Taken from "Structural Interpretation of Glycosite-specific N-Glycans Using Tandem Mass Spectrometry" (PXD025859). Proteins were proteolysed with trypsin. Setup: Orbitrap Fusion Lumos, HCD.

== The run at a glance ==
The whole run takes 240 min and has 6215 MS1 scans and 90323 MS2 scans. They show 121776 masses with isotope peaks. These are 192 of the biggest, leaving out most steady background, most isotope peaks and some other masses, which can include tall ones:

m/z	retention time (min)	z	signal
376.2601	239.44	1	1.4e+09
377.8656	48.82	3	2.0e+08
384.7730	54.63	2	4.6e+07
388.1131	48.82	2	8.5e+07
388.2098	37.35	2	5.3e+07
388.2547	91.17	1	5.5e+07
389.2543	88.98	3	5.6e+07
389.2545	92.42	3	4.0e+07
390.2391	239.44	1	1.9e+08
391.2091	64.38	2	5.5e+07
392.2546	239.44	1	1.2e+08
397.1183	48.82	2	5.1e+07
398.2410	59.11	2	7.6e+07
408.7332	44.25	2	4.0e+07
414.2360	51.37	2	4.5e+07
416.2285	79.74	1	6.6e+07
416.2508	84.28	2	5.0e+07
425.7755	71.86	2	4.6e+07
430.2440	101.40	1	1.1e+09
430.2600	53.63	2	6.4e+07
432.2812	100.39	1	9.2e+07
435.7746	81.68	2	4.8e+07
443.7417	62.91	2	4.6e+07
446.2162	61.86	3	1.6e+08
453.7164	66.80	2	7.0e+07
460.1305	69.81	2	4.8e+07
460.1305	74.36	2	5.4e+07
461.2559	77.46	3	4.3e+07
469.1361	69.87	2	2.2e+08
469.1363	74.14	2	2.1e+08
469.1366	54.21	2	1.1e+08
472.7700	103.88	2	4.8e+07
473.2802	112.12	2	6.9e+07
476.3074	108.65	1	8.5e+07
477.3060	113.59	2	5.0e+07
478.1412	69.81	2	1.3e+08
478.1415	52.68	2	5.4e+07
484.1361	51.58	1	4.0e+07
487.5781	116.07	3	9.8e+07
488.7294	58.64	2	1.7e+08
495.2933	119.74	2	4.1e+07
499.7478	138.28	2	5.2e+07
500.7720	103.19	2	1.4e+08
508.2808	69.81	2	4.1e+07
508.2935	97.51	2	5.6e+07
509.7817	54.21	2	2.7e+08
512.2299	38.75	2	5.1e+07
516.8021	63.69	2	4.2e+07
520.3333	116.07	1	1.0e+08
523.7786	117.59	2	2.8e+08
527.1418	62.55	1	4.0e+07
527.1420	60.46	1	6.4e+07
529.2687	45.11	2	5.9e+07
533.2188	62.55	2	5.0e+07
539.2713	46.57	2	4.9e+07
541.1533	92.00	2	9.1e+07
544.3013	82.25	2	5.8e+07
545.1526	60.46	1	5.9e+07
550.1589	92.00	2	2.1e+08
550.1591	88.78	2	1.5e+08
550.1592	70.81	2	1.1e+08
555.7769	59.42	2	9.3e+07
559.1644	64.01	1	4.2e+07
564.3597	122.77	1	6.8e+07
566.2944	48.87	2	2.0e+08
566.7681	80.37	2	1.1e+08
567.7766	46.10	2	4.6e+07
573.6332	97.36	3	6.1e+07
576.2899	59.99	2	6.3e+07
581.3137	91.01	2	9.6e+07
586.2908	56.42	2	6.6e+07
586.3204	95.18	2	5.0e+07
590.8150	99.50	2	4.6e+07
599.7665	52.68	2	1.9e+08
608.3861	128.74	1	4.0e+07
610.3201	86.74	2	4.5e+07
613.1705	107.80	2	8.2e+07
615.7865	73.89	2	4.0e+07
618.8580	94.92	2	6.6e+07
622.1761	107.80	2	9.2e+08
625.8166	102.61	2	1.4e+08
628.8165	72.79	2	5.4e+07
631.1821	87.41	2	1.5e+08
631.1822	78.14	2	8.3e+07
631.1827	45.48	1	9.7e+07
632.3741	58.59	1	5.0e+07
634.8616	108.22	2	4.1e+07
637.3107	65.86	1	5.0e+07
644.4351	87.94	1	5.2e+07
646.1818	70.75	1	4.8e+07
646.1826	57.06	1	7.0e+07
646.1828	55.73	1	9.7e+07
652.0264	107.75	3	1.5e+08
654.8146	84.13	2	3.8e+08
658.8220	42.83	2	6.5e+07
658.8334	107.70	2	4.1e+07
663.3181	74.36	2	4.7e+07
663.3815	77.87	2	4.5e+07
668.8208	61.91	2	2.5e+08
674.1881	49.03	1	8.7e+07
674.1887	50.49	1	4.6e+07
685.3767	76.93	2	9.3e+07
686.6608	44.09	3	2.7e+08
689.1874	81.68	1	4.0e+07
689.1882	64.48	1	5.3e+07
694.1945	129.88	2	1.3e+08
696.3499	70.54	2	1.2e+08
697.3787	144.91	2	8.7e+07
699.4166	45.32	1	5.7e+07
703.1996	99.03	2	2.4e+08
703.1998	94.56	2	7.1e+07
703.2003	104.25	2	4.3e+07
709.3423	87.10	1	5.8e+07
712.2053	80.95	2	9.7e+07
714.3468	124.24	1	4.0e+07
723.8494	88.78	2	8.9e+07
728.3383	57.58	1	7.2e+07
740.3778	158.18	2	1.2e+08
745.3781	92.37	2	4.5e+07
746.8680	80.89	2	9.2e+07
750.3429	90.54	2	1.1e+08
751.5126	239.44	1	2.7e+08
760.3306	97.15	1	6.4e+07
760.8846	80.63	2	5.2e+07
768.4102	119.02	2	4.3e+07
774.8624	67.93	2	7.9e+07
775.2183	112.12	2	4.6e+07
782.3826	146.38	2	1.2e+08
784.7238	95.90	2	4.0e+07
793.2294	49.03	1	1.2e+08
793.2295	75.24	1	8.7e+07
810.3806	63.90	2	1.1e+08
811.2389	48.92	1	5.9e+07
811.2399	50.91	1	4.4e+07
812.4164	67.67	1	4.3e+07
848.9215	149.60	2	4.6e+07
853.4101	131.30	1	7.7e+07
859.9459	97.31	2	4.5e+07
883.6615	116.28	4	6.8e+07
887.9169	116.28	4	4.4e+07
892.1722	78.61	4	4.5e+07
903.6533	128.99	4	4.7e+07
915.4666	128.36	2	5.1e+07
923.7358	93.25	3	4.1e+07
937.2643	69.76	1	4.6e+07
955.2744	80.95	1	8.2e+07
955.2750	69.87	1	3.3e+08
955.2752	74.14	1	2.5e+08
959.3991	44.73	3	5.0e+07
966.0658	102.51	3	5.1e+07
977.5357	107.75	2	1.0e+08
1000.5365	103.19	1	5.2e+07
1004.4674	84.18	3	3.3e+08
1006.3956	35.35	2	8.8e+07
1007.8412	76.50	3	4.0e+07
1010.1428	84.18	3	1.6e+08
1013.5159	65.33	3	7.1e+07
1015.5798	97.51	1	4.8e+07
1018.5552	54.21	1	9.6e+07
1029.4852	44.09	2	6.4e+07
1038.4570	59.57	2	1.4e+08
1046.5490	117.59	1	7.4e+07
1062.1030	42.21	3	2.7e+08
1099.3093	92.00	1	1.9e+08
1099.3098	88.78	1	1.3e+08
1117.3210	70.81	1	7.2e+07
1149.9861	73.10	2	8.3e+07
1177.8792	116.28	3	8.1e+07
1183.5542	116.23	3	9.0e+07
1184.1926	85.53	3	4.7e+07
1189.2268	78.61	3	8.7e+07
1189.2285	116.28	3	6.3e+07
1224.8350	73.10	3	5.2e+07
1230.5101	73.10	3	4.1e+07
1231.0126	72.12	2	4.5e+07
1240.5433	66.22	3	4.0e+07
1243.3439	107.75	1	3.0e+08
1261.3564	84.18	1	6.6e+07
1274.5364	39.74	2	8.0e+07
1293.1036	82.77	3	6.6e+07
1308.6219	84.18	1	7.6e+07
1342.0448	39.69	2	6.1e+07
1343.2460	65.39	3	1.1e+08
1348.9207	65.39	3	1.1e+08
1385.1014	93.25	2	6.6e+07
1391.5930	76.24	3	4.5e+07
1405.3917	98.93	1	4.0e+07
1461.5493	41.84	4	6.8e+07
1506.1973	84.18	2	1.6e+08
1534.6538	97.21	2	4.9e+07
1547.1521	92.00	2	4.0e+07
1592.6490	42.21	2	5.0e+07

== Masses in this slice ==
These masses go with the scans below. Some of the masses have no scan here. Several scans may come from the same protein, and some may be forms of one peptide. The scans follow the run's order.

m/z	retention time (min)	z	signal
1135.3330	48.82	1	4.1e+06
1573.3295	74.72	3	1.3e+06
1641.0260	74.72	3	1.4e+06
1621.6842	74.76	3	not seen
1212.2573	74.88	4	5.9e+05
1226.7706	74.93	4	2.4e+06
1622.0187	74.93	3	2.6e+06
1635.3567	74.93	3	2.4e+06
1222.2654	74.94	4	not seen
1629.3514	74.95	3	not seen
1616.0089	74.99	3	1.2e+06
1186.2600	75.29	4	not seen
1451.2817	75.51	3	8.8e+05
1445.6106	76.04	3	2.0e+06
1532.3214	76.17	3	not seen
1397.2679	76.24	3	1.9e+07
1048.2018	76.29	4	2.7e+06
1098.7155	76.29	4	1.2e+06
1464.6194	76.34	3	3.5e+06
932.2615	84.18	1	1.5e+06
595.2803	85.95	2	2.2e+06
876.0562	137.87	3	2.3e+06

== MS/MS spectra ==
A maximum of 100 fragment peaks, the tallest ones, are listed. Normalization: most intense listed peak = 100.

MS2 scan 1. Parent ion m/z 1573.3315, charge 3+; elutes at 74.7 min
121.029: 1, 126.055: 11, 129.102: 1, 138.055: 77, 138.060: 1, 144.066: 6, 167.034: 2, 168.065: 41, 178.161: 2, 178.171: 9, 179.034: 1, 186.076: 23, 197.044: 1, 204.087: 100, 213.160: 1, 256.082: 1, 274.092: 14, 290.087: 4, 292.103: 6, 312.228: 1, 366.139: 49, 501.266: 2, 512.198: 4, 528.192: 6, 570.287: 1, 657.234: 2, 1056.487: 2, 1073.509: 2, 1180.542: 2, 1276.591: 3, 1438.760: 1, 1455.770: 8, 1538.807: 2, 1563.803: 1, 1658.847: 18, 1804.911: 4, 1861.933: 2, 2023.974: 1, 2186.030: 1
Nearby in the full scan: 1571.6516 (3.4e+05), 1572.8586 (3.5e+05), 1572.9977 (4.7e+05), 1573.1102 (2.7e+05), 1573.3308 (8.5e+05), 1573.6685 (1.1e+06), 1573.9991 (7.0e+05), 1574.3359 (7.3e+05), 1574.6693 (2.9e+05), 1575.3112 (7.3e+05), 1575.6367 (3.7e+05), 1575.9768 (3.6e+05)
Suggested sequence: VLVAPPSEEANTTK, glycosylated (about 3260 Da of glycan, composition uncertain), taking the precursor as the M+2 isotope peak (strong, 90%)
Source protein: Excitatory amino acid transporter 2 (Slc1a2, P43006)
Fragment annotation: y1-H2O 129.10, oxonium HexNAc fragment 138.06, oxonium HexNAc fragment 144.07, oxonium HexNAc-2H2O 168.07, oxonium HexNAc-H2O 186.08, oxonium HexNAc 204.09, b2 213.16, oxonium NeuAc-H2O 274.09, oxonium NeuAc 292.10, b3 312.23, oxonium HexHexNAc 366.14, oxonium HexHexNAcFuc 512.20, oxonium Hex2HexNAc 528.19, oxonium HexHexNAcNeuAc 657.23, y10-NH3 1056.49, y10 1073.51, Y0 1455.77, Y1 1658.85, Y1+Fuc 1804.91, Y2 1861.93, Y3 2023.97, Y4 2186.03

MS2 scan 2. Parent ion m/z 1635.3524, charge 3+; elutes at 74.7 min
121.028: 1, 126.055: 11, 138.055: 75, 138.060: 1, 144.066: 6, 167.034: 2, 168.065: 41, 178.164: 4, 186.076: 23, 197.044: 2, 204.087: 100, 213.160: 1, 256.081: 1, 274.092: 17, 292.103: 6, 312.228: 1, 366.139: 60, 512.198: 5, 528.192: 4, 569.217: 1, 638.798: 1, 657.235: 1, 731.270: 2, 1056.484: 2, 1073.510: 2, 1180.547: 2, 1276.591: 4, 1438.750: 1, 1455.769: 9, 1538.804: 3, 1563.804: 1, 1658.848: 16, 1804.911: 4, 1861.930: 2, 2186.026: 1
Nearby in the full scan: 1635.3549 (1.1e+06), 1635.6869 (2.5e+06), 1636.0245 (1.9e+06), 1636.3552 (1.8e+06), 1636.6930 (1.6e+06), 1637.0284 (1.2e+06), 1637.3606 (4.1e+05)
Suggested sequence: VLVAPPSEEANTTK, glycosylated (about 3447 Da of glycan, composition uncertain), taking the precursor as the M+1 isotope peak (strong, 90%)
Source protein: Excitatory amino acid transporter 2 (Slc1a2, P43006)
Fragment annotation: oxonium HexNAc fragment 138.06, oxonium HexNAc fragment 144.07, oxonium HexNAc-2H2O 168.07, oxonium HexNAc-H2O 186.08, oxonium HexNAc 204.09, b2 213.16, oxonium NeuAc-H2O 274.09, oxonium NeuAc 292.10, b3 312.23, oxonium HexHexNAc 366.14, oxonium HexHexNAcFuc 512.20, oxonium Hex2HexNAc 528.19, oxonium HexHexNAcNeuAc 657.24, y10-NH3 1056.48, y10 1073.51, Y0 1455.77, Y1 1658.85, Y1+Fuc 1804.91, Y2 1861.93, Y4 2186.03

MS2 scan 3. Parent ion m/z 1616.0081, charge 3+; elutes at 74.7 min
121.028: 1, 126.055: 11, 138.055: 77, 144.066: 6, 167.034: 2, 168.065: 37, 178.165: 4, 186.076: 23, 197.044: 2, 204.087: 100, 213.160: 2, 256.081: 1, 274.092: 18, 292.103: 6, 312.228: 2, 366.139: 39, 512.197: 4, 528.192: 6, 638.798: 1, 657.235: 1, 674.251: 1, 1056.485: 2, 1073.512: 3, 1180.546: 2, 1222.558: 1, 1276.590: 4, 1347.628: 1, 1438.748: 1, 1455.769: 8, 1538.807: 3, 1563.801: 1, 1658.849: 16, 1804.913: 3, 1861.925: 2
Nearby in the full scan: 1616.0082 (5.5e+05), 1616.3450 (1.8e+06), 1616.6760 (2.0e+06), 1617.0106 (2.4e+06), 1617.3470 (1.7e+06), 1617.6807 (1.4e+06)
Suggested sequence: VLVAPPSEEANTTK carrying about 3389 Da of N-glycan of unsettled composition, taking the precursor as the M+1 isotope peak (strong, 90%)
Source protein: Excitatory amino acid transporter 2 (Slc1a2, P43006)
Fragment annotation: oxonium HexNAc fragment 138.06, oxonium HexNAc fragment 144.07, oxonium HexNAc-2H2O 168.07, oxonium HexNAc-H2O 186.08, oxonium HexNAc 204.09, b2 213.16, oxonium NeuAc-H2O 274.09, oxonium NeuAc 292.10, b3 312.23, oxonium HexHexNAc 366.14, oxonium HexHexNAcFuc 512.20, oxonium Hex2HexNAc 528.19, oxonium HexHexNAcNeuAc 657.24, y10-NH3 1056.49, y10 1073.51, Y0 1455.77, Y1 1658.85, Y1+Fuc 1804.91, Y2 1861.93

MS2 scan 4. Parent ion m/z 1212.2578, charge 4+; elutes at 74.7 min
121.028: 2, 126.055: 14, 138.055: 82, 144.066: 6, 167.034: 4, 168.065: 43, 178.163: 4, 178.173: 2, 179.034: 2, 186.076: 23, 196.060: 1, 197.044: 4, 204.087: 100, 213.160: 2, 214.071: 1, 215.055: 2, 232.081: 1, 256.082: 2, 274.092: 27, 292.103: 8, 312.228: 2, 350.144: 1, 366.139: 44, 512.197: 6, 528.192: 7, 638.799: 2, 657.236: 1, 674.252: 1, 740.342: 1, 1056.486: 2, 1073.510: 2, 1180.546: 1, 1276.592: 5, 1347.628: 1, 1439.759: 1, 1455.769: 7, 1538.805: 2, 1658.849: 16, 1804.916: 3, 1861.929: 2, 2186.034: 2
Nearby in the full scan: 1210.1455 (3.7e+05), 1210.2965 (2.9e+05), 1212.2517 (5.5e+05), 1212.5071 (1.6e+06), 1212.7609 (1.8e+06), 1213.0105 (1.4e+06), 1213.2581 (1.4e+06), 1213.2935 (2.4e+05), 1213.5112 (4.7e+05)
Suggested sequence: VLVAPPSEEANTTK, glycosylated (about 3389 Da of glycan, composition uncertain), taking the precursor as the M+1 isotope peak (strong, 90%)
Source protein: Excitatory amino acid transporter 2 (Slc1a2, P43006)
Fragment annotation: oxonium HexNAc fragment 138.06, oxonium HexNAc fragment 144.07, oxonium HexNAc-2H2O 168.07, oxonium HexNAc-H2O 186.08, oxonium HexNAc 204.09, b2 213.16, oxonium NeuAc-H2O 274.09, oxonium NeuAc 292.10, b3 312.23, oxonium HexHexNAc 366.14, oxonium HexHexNAcFuc 512.20, oxonium Hex2HexNAc 528.19, oxonium HexHexNAcNeuAc 657.24, y10-NH3 1056.49, y10 1073.51, Y0 1455.77, Y1 1658.85, Y1+Fuc 1804.92, Y2 1861.93, Y4 2186.03

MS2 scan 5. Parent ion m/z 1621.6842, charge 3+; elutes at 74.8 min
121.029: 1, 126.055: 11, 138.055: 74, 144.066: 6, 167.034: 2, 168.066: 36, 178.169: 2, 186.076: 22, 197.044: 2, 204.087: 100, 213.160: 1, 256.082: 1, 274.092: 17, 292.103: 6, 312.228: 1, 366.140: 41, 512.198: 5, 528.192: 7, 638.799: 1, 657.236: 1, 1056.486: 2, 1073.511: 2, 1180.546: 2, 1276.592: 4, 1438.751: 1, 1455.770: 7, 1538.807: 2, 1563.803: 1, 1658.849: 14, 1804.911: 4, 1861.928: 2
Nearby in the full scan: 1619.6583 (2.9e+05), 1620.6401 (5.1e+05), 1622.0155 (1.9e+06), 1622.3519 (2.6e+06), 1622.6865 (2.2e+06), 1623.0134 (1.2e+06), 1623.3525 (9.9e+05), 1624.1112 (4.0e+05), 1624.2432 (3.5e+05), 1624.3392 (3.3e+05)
Suggested sequence: VLVAPPSEEANTTK carrying about 3406 Da of N-glycan of unsettled composition, taking the precursor as the M+1 isotope peak (strong, 90%)
Source protein: Excitatory amino acid transporter 2 (Slc1a2, P43006)
Fragment annotation: oxonium HexNAc fragment 138.06, oxonium HexNAc fragment 144.07, oxonium HexNAc-2H2O 168.07, oxonium HexNAc-H2O 186.08, oxonium HexNAc 204.09, b2 213.16, oxonium NeuAc-H2O 274.09, oxonium NeuAc 292.10, b3 312.23, oxonium HexHexNAc 366.14, oxonium HexHexNAcFuc 512.20, oxonium Hex2HexNAc 528.19, oxonium HexHexNAcNeuAc 657.24, y10-NH3 1056.49, y10 1073.51, Y0 1455.77, Y1 1658.85, Y1+Fuc 1804.91, Y2 1861.93

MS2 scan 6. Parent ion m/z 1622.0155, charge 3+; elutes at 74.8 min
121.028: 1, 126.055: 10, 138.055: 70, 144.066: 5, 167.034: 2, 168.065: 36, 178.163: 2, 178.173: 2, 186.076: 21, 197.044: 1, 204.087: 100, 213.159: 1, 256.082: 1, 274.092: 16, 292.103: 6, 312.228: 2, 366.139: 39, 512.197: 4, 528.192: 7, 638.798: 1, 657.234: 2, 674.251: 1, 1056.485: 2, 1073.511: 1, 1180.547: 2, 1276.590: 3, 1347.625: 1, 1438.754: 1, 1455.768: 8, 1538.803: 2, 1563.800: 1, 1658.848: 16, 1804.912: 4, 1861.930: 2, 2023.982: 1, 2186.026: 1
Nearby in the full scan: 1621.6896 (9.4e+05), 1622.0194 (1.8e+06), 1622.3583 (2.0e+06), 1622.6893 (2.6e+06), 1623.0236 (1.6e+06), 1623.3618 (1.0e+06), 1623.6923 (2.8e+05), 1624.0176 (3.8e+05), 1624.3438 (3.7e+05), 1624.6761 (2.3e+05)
Suggested sequence: VLVAPPSEEANTTK, glycosylated (about 3406 Da of glycan, composition uncertain), taking the precursor as the M+2 isotope peak (strong, 90%)
Source protein: Excitatory amino acid transporter 2 (Slc1a2, P43006)
Fragment annotation: oxonium HexNAc fragment 138.06, oxonium HexNAc fragment 144.07, oxonium HexNAc-2H2O 168.07, oxonium HexNAc-H2O 186.08, oxonium HexNAc 204.09, b2 213.16, oxonium NeuAc-H2O 274.09, oxonium NeuAc 292.10, b3 312.23, oxonium HexHexNAc 366.14, oxonium HexHexNAcFuc 512.20, oxonium Hex2HexNAc 528.19, oxonium HexHexNAcNeuAc 657.23, y10-NH3 1056.49, y10 1073.51, Y0 1455.77, Y1 1658.85, Y1+Fuc 1804.91, Y2 1861.93, Y3 2023.98, Y4 2186.03

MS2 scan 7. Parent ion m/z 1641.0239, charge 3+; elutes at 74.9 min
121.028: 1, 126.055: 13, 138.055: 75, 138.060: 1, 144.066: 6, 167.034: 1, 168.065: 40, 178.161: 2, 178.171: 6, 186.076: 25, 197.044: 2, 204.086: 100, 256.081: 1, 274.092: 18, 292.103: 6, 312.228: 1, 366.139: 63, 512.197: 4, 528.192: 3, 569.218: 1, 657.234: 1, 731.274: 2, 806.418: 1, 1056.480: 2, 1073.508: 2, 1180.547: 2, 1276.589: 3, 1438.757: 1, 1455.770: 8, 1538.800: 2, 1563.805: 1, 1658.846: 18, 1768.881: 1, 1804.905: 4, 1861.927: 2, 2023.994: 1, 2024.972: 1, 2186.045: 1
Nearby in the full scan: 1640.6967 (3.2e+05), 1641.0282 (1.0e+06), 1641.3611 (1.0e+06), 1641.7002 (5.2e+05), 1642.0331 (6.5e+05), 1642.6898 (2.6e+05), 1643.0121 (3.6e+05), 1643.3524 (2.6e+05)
Suggested sequence: unassigned

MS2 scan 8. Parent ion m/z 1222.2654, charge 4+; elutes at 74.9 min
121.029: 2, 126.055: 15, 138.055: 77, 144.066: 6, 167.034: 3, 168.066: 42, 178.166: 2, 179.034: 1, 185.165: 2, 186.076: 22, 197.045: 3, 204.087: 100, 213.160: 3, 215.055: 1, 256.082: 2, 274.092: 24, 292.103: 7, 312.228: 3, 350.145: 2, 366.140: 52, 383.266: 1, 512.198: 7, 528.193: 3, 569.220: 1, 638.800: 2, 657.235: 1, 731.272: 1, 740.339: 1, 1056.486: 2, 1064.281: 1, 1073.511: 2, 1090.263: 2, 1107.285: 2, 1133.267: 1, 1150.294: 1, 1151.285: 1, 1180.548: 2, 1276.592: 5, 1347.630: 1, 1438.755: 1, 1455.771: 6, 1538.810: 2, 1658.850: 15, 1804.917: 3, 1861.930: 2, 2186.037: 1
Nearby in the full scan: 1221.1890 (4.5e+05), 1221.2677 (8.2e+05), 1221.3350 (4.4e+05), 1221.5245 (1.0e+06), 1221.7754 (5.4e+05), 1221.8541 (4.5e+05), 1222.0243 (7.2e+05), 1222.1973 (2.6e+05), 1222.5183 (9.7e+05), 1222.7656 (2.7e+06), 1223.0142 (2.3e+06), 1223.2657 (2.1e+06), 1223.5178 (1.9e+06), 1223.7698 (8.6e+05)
Suggested sequence: VLVAPPSEEANTTK with an N-glycan of about 3430 Da, composition not settled (strong, 90%)
Source protein: Excitatory amino acid transporter 2 (Slc1a2, P43006)
Fragment annotation: oxonium HexNAc fragment 138.06, oxonium HexNAc fragment 144.07, oxonium HexNAc-2H2O 168.07, a2 185.17, oxonium HexNAc-H2O 186.08, oxonium HexNAc 204.09, b2 213.16, oxonium NeuAc-H2O 274.09, oxonium NeuAc 292.10, b3 312.23, oxonium HexHexNAc 366.14, b4 383.27, oxonium HexHexNAcFuc 512.20, oxonium Hex2HexNAc 528.19, oxonium HexHexNAcNeuAc 657.24, y10-NH3 1056.49, y10 1073.51, Y0 1455.77, Y1 1658.85, Y1+Fuc 1804.92, Y2 1861.93, Y4 2186.04

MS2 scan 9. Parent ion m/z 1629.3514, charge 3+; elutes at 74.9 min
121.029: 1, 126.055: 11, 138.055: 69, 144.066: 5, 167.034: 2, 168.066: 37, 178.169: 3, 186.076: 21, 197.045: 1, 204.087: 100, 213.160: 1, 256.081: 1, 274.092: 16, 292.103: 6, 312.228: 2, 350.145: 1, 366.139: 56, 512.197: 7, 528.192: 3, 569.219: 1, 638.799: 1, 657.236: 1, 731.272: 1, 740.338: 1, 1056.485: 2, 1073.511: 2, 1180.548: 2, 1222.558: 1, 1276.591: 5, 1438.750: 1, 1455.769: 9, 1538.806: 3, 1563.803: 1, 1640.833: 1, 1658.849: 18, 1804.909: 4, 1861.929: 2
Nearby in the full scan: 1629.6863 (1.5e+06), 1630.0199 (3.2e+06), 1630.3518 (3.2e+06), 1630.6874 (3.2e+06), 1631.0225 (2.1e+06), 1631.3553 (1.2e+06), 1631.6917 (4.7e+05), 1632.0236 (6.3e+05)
Suggested sequence: VLVAPPSEEANTTK with an N-glycan of about 3430 Da, composition not settled (strong, 90%)
Source protein: Excitatory amino acid transporter 2 (Slc1a2, P43006)
Fragment annotation: oxonium HexNAc fragment 138.06, oxonium HexNAc fragment 144.07, oxonium HexNAc-2H2O 168.07, oxonium HexNAc-H2O 186.08, oxonium HexNAc 204.09, b2 213.16, oxonium NeuAc-H2O 274.09, oxonium NeuAc 292.10, b3 312.23, oxonium HexHexNAc 366.14, oxonium HexHexNAcFuc 512.20, oxonium Hex2HexNAc 528.19, oxonium HexHexNAcNeuAc 657.24, y10-NH3 1056.49, y10 1073.51, Y0 1455.77, Y1 1658.85, Y1+Fuc 1804.91, Y2 1861.93

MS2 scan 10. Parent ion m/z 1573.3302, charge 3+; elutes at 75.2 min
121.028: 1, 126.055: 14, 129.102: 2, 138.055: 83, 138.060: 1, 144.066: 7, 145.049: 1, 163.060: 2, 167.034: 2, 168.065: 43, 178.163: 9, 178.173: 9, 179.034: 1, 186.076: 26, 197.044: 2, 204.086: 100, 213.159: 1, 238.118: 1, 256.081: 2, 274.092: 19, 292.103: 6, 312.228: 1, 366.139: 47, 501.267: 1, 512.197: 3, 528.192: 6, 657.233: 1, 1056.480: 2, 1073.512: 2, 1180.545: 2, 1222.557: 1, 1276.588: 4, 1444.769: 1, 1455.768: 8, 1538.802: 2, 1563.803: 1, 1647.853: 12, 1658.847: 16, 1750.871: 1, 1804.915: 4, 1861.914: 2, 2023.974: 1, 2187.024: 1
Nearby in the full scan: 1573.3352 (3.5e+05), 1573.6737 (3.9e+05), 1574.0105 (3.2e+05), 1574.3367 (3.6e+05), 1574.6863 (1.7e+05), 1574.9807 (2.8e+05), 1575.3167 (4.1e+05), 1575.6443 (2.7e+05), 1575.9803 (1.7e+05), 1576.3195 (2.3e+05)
Suggested sequence: VLVAPPSEEANTTK with an N-glycan of about 3260 Da, composition not settled, taking the precursor as the M+2 isotope peak (strong, 90%)
Source protein: Excitatory amino acid transporter 2 (Slc1a2, P43006)
Fragment annotation: y1-H2O 129.10, oxonium HexNAc fragment 138.06, oxonium HexNAc fragment 144.07, oxonium HexNAc-2H2O 168.07, oxonium HexNAc-H2O 186.08, oxonium HexNAc 204.09, b2 213.16, oxonium NeuAc-H2O 274.09, oxonium NeuAc 292.10, b3 312.23, oxonium HexHexNAc 366.14, oxonium HexHexNAcFuc 512.20, oxonium Hex2HexNAc 528.19, oxonium HexHexNAcNeuAc 657.23, y10-NH3 1056.48, y10 1073.51, Y0 1455.77, Y1 1658.85, Y1+Fuc 1804.92, Y2 1861.91, Y3 2023.97

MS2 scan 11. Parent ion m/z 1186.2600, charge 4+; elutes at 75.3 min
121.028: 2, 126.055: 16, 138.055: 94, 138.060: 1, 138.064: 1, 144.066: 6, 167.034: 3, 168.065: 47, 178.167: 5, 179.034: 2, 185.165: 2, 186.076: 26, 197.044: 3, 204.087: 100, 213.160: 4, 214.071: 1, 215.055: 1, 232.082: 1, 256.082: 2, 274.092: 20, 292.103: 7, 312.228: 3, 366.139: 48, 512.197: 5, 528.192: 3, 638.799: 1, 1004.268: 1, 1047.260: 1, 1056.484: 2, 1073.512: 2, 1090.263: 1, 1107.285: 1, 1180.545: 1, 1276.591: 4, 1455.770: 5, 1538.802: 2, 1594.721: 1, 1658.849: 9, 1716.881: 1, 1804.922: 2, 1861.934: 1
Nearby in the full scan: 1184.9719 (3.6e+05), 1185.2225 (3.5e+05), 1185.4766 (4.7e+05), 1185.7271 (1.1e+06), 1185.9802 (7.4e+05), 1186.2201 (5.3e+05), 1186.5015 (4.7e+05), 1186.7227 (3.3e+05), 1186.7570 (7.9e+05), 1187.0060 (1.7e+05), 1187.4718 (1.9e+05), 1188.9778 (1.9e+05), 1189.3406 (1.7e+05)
Suggested sequence: VLVAPPSEEANTTK with an N-glycan of about 3285 Da, composition not settled, taking the precursor as the M+1 isotope peak (strong, 90%)
Source protein: Excitatory amino acid transporter 2 (Slc1a2, P43006)
Fragment annotation: oxonium HexNAc fragment 138.06, oxonium HexNAc fragment 144.07, oxonium HexNAc-2H2O 168.07, a2 185.17, oxonium HexNAc-H2O 186.08, oxonium HexNAc 204.09, b2 213.16, oxonium NeuAc-H2O 274.09, oxonium NeuAc 292.10, b3 312.23, oxonium HexHexNAc 366.14, oxonium HexHexNAcFuc 512.20, oxonium Hex2HexNAc 528.19, y10-NH3 1056.48, y10 1073.51, Y0 1455.77, Y1 1658.85, Y1+Fuc 1804.92, Y2 1861.93

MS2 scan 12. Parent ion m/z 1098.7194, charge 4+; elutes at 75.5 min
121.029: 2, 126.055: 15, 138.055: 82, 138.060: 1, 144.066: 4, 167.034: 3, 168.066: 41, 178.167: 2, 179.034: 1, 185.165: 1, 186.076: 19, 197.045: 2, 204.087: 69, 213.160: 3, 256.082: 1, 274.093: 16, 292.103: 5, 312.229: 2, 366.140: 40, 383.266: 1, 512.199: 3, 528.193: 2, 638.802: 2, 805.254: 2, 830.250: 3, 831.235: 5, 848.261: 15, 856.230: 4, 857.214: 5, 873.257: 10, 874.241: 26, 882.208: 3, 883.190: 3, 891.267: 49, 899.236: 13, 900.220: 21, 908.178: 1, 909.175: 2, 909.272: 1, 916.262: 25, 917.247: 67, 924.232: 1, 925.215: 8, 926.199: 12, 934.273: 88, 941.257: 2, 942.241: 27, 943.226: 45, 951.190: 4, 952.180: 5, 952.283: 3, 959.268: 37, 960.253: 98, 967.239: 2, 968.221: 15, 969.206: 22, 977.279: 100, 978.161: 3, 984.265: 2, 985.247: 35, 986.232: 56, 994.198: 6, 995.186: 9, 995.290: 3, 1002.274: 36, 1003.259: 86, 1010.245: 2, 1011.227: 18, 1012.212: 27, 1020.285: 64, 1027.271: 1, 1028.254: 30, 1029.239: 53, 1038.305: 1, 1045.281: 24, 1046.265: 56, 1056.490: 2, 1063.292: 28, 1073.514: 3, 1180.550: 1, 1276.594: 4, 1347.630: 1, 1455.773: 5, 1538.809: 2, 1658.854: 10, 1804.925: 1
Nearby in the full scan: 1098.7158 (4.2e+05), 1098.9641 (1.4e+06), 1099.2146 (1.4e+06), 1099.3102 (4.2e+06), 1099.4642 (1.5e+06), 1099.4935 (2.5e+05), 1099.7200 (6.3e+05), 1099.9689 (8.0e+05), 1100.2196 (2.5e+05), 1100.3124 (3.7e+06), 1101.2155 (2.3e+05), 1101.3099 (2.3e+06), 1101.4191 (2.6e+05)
Suggested sequence: VLVAPPSEEANTTK plus an N-glycan near 2936 Da; its composition is open (strong, 90%)
Source protein: Excitatory amino acid transporter 2 (Slc1a2, P43006)
Fragment annotation: oxonium HexNAc fragment 138.06, oxonium HexNAc fragment 144.07, oxonium HexNAc-2H2O 168.07, a2 185.17, oxonium HexNAc-H2O 186.08, oxonium HexNAc 204.09, b2 213.16, oxonium NeuAc-H2O 274.09, oxonium NeuAc 292.10, b3 312.23, oxonium HexHexNAc 366.14, b4 383.27, oxonium HexHexNAcFuc 512.20, oxonium Hex2HexNAc 528.19, y10-NH3 1056.49, y10 1073.51, Y0 1455.77, Y1 1658.85, Y1+Fuc 1804.93

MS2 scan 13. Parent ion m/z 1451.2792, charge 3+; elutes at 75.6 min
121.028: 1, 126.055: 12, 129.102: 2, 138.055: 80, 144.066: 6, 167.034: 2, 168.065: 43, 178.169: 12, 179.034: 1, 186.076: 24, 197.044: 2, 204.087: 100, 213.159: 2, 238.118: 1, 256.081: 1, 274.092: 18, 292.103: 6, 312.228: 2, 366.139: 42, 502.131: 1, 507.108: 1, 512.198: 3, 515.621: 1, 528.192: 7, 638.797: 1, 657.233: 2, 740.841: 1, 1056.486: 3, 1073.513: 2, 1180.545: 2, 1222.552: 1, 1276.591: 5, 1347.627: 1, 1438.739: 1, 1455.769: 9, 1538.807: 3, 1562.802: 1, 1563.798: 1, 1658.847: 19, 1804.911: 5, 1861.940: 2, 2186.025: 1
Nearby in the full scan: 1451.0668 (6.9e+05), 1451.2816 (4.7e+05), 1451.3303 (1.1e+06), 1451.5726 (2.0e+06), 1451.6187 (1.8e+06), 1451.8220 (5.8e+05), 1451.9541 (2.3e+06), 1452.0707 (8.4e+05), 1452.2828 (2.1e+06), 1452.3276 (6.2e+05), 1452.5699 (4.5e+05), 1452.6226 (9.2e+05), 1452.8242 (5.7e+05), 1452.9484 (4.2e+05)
Suggested sequence: VLVAPPSEEANTTK carrying about 2895 Da of N-glycan of unsettled composition, taking the precursor as the M+1 isotope peak (strong, 90%)
Source protein: Excitatory amino acid transporter 2 (Slc1a2, P43006)
Fragment annotation: y1-H2O 129.10, oxonium HexNAc fragment 138.06, oxonium HexNAc fragment 144.07, oxonium HexNAc-2H2O 168.07, oxonium HexNAc-H2O 186.08, oxonium HexNAc 204.09, b2 213.16, oxonium NeuAc-H2O 274.09, oxonium NeuAc 292.10, b3 312.23, oxonium HexHexNAc 366.14, oxonium HexHexNAcFuc 512.20, oxonium Hex2HexNAc 528.19, oxonium HexHexNAcNeuAc 657.23, y10-NH3 1056.49, y10 1073.51, Y0 1455.77, Y1 1658.85, Y1+Fuc 1804.91, Y2 1861.94, Y4 2186.03

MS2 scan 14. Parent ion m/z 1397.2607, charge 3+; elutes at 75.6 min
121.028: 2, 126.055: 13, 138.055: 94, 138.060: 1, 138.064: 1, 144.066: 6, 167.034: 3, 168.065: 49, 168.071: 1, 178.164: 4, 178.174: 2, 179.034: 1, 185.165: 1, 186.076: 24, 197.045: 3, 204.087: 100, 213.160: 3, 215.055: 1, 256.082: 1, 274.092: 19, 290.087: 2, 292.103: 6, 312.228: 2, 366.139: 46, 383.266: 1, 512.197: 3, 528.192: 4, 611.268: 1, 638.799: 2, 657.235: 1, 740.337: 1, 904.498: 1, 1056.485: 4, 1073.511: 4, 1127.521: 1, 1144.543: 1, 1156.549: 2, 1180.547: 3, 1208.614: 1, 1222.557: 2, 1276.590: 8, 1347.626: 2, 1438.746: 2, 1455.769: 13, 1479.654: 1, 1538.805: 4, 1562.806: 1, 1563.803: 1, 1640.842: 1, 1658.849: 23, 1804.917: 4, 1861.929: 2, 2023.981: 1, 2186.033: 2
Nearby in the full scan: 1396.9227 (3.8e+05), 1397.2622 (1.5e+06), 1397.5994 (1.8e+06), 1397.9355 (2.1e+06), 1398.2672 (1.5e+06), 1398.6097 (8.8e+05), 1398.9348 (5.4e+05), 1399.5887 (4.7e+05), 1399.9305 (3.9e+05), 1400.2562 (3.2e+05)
Suggested sequence: VLVAPPSEEANTTK plus an N-glycan near 2733 Da; its composition is open, taking the precursor as the M+1 isotope peak (strong, 90%)
Source protein: Excitatory amino acid transporter 2 (Slc1a2, P43006)
Fragment annotation: oxonium HexNAc fragment 138.06, oxonium HexNAc fragment 144.07, oxonium HexNAc-2H2O 168.07, a2 185.17, oxonium HexNAc-H2O 186.08, oxonium HexNAc 204.09, b2 213.16, oxonium NeuAc-H2O 274.09, oxonium NeuAc 292.10, b3 312.23, oxonium HexHexNAc 366.14, b4 383.27, oxonium HexHexNAcFuc 512.20, oxonium Hex2HexNAc 528.19, int(PPSEEA) 611.27, oxonium HexHexNAcNeuAc 657.24, y10-NH3 1056.49, y10 1073.51, y11-NH3 1127.52, y11 1144.54, b12 1208.61, Y0 1455.77, Y1 1658.85, Y1+Fuc 1804.92, Y2 1861.93, Y3 2023.98, Y4 2186.03

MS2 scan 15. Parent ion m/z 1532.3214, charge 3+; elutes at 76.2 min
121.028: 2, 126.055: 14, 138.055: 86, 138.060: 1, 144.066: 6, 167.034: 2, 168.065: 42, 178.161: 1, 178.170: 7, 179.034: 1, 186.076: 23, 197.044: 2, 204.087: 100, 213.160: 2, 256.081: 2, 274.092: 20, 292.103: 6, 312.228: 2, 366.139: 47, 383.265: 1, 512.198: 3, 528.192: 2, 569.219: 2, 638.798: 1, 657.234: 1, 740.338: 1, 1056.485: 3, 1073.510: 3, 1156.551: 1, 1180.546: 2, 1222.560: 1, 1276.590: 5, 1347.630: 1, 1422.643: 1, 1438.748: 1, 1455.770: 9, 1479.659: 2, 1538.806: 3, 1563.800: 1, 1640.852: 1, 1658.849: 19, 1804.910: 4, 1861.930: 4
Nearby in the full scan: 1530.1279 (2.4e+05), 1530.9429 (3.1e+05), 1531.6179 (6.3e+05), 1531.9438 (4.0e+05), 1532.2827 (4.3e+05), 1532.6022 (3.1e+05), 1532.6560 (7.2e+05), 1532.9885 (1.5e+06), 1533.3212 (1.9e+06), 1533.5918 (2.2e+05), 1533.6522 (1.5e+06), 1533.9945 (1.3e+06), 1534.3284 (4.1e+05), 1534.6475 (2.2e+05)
Suggested sequence: VLVAPPSEEANTTK carrying about 3139 Da of N-glycan of unsettled composition (strong, 90%)
Source protein: Excitatory amino acid transporter 2 (Slc1a2, P43006)
Fragment annotation: oxonium HexNAc fragment 138.06, oxonium HexNAc fragment 144.07, oxonium HexNAc-2H2O 168.07, oxonium HexNAc-H2O 186.08, oxonium HexNAc 204.09, b2 213.16, oxonium NeuAc-H2O 274.09, oxonium NeuAc 292.10, b3 312.23, oxonium HexHexNAc 366.14, b4 383.27, oxonium HexHexNAcFuc 512.20, oxonium Hex2HexNAc 528.19, oxonium HexHexNAcNeuAc 657.23, y10-NH3 1056.49, y10 1073.51, Y0 1455.77, Y1 1658.85, Y1+Fuc 1804.91, Y2 1861.93

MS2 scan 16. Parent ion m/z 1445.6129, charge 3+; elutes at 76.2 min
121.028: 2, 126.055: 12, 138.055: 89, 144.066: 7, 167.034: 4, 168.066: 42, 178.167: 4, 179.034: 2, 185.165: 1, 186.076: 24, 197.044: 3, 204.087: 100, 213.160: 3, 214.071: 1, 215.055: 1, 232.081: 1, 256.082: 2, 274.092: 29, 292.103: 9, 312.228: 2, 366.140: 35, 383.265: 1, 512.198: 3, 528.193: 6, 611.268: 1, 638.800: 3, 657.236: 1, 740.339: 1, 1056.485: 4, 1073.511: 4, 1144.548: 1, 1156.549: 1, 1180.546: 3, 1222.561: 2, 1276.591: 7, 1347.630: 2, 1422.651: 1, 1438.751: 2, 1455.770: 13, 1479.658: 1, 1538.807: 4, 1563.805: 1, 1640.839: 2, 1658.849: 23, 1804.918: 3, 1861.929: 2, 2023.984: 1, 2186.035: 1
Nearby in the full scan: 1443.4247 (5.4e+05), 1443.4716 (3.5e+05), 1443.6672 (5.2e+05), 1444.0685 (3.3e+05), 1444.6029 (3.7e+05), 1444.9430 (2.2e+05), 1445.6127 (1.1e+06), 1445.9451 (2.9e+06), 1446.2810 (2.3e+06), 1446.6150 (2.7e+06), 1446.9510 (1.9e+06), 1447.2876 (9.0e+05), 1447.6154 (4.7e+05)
Suggested sequence: VLVAPPSEEANTTK plus an N-glycan near 2879 Da; its composition is open (strong, 90%)
Source protein: Excitatory amino acid transporter 2 (Slc1a2, P43006)
Fragment annotation: oxonium HexNAc fragment 138.06, oxonium HexNAc fragment 144.07, oxonium HexNAc-2H2O 168.07, a2 185.17, oxonium HexNAc-H2O 186.08, oxonium HexNAc 204.09, b2 213.16, oxonium NeuAc-H2O 274.09, oxonium NeuAc 292.10, b3 312.23, oxonium HexHexNAc 366.14, b4 383.27, oxonium HexHexNAcFuc 512.20, oxonium Hex2HexNAc 528.19, int(PPSEEA) 611.27, oxonium HexHexNAcNeuAc 657.24, y10-NH3 1056.49, y10 1073.51, y11 1144.55, Y0 1455.77, Y1 1658.85, Y1+Fuc 1804.92, Y2 1861.93, Y3 2023.98, Y4 2186.04

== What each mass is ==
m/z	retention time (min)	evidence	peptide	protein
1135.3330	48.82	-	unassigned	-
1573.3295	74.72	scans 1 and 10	VLVAPPSEEANTTK, glycosylated (about 3260 Da of glycan, composition uncertain), taking the precursor as the M+2 isotope peak	Slc1a2
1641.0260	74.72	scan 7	unassigned	-
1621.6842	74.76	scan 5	VLVAPPSEEANTTK with an N-glycan of about 3406 Da, composition not settled, taking the precursor as the M+1 isotope peak	Slc1a2
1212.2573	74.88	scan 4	VLVAPPSEEANTTK with an N-glycan of about 3389 Da, composition not settled, taking the precursor as the M+1 isotope peak	Slc1a2
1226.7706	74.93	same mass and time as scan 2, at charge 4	VLVAPPSEEANTTK with an N-glycan of about 3447 Da, composition not settled, taking the precursor as the M+1 isotope peak	Slc1a2
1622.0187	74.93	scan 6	VLVAPPSEEANTTK with an N-glycan of about 3406 Da, composition not settled, taking the precursor as the M+2 isotope peak	Slc1a2
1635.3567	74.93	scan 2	VLVAPPSEEANTTK carrying about 3447 Da of N-glycan of unsettled composition, taking the precursor as the M+1 isotope peak	Slc1a2
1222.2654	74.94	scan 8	VLVAPPSEEANTTK plus an N-glycan near 3430 Da; its composition is open	Slc1a2
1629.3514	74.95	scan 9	VLVAPPSEEANTTK with an N-glycan of about 3430 Da, composition not settled	Slc1a2
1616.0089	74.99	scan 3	VLVAPPSEEANTTK carrying about 3389 Da of N-glycan of unsettled composition, taking the precursor as the M+1 isotope peak	Slc1a2
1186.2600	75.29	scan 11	VLVAPPSEEANTTK plus an N-glycan near 3285 Da; its composition is open, taking the precursor as the M+1 isotope peak	Slc1a2
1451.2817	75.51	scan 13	VLVAPPSEEANTTK with an N-glycan of about 2895 Da, composition not settled, taking the precursor as the M+1 isotope peak	Slc1a2
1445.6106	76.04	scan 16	VLVAPPSEEANTTK, glycosylated (about 2879 Da of glycan, composition uncertain)	Slc1a2
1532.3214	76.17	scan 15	VLVAPPSEEANTTK with an N-glycan of about 3139 Da, composition not settled	Slc1a2
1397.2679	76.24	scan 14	VLVAPPSEEANTTK, glycosylated (about 2733 Da of glycan, composition uncertain), taking the precursor as the M+1 isotope peak	Slc1a2
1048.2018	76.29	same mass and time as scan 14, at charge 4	VLVAPPSEEANTTK, glycosylated (about 2733 Da of glycan, composition uncertain), taking the precursor as the M+1 isotope peak	Slc1a2
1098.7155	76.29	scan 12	VLVAPPSEEANTTK with an N-glycan of about 2936 Da, composition not settled	Slc1a2
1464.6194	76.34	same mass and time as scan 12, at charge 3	VLVAPPSEEANTTK carrying about 2936 Da of N-glycan of unsettled composition	Slc1a2
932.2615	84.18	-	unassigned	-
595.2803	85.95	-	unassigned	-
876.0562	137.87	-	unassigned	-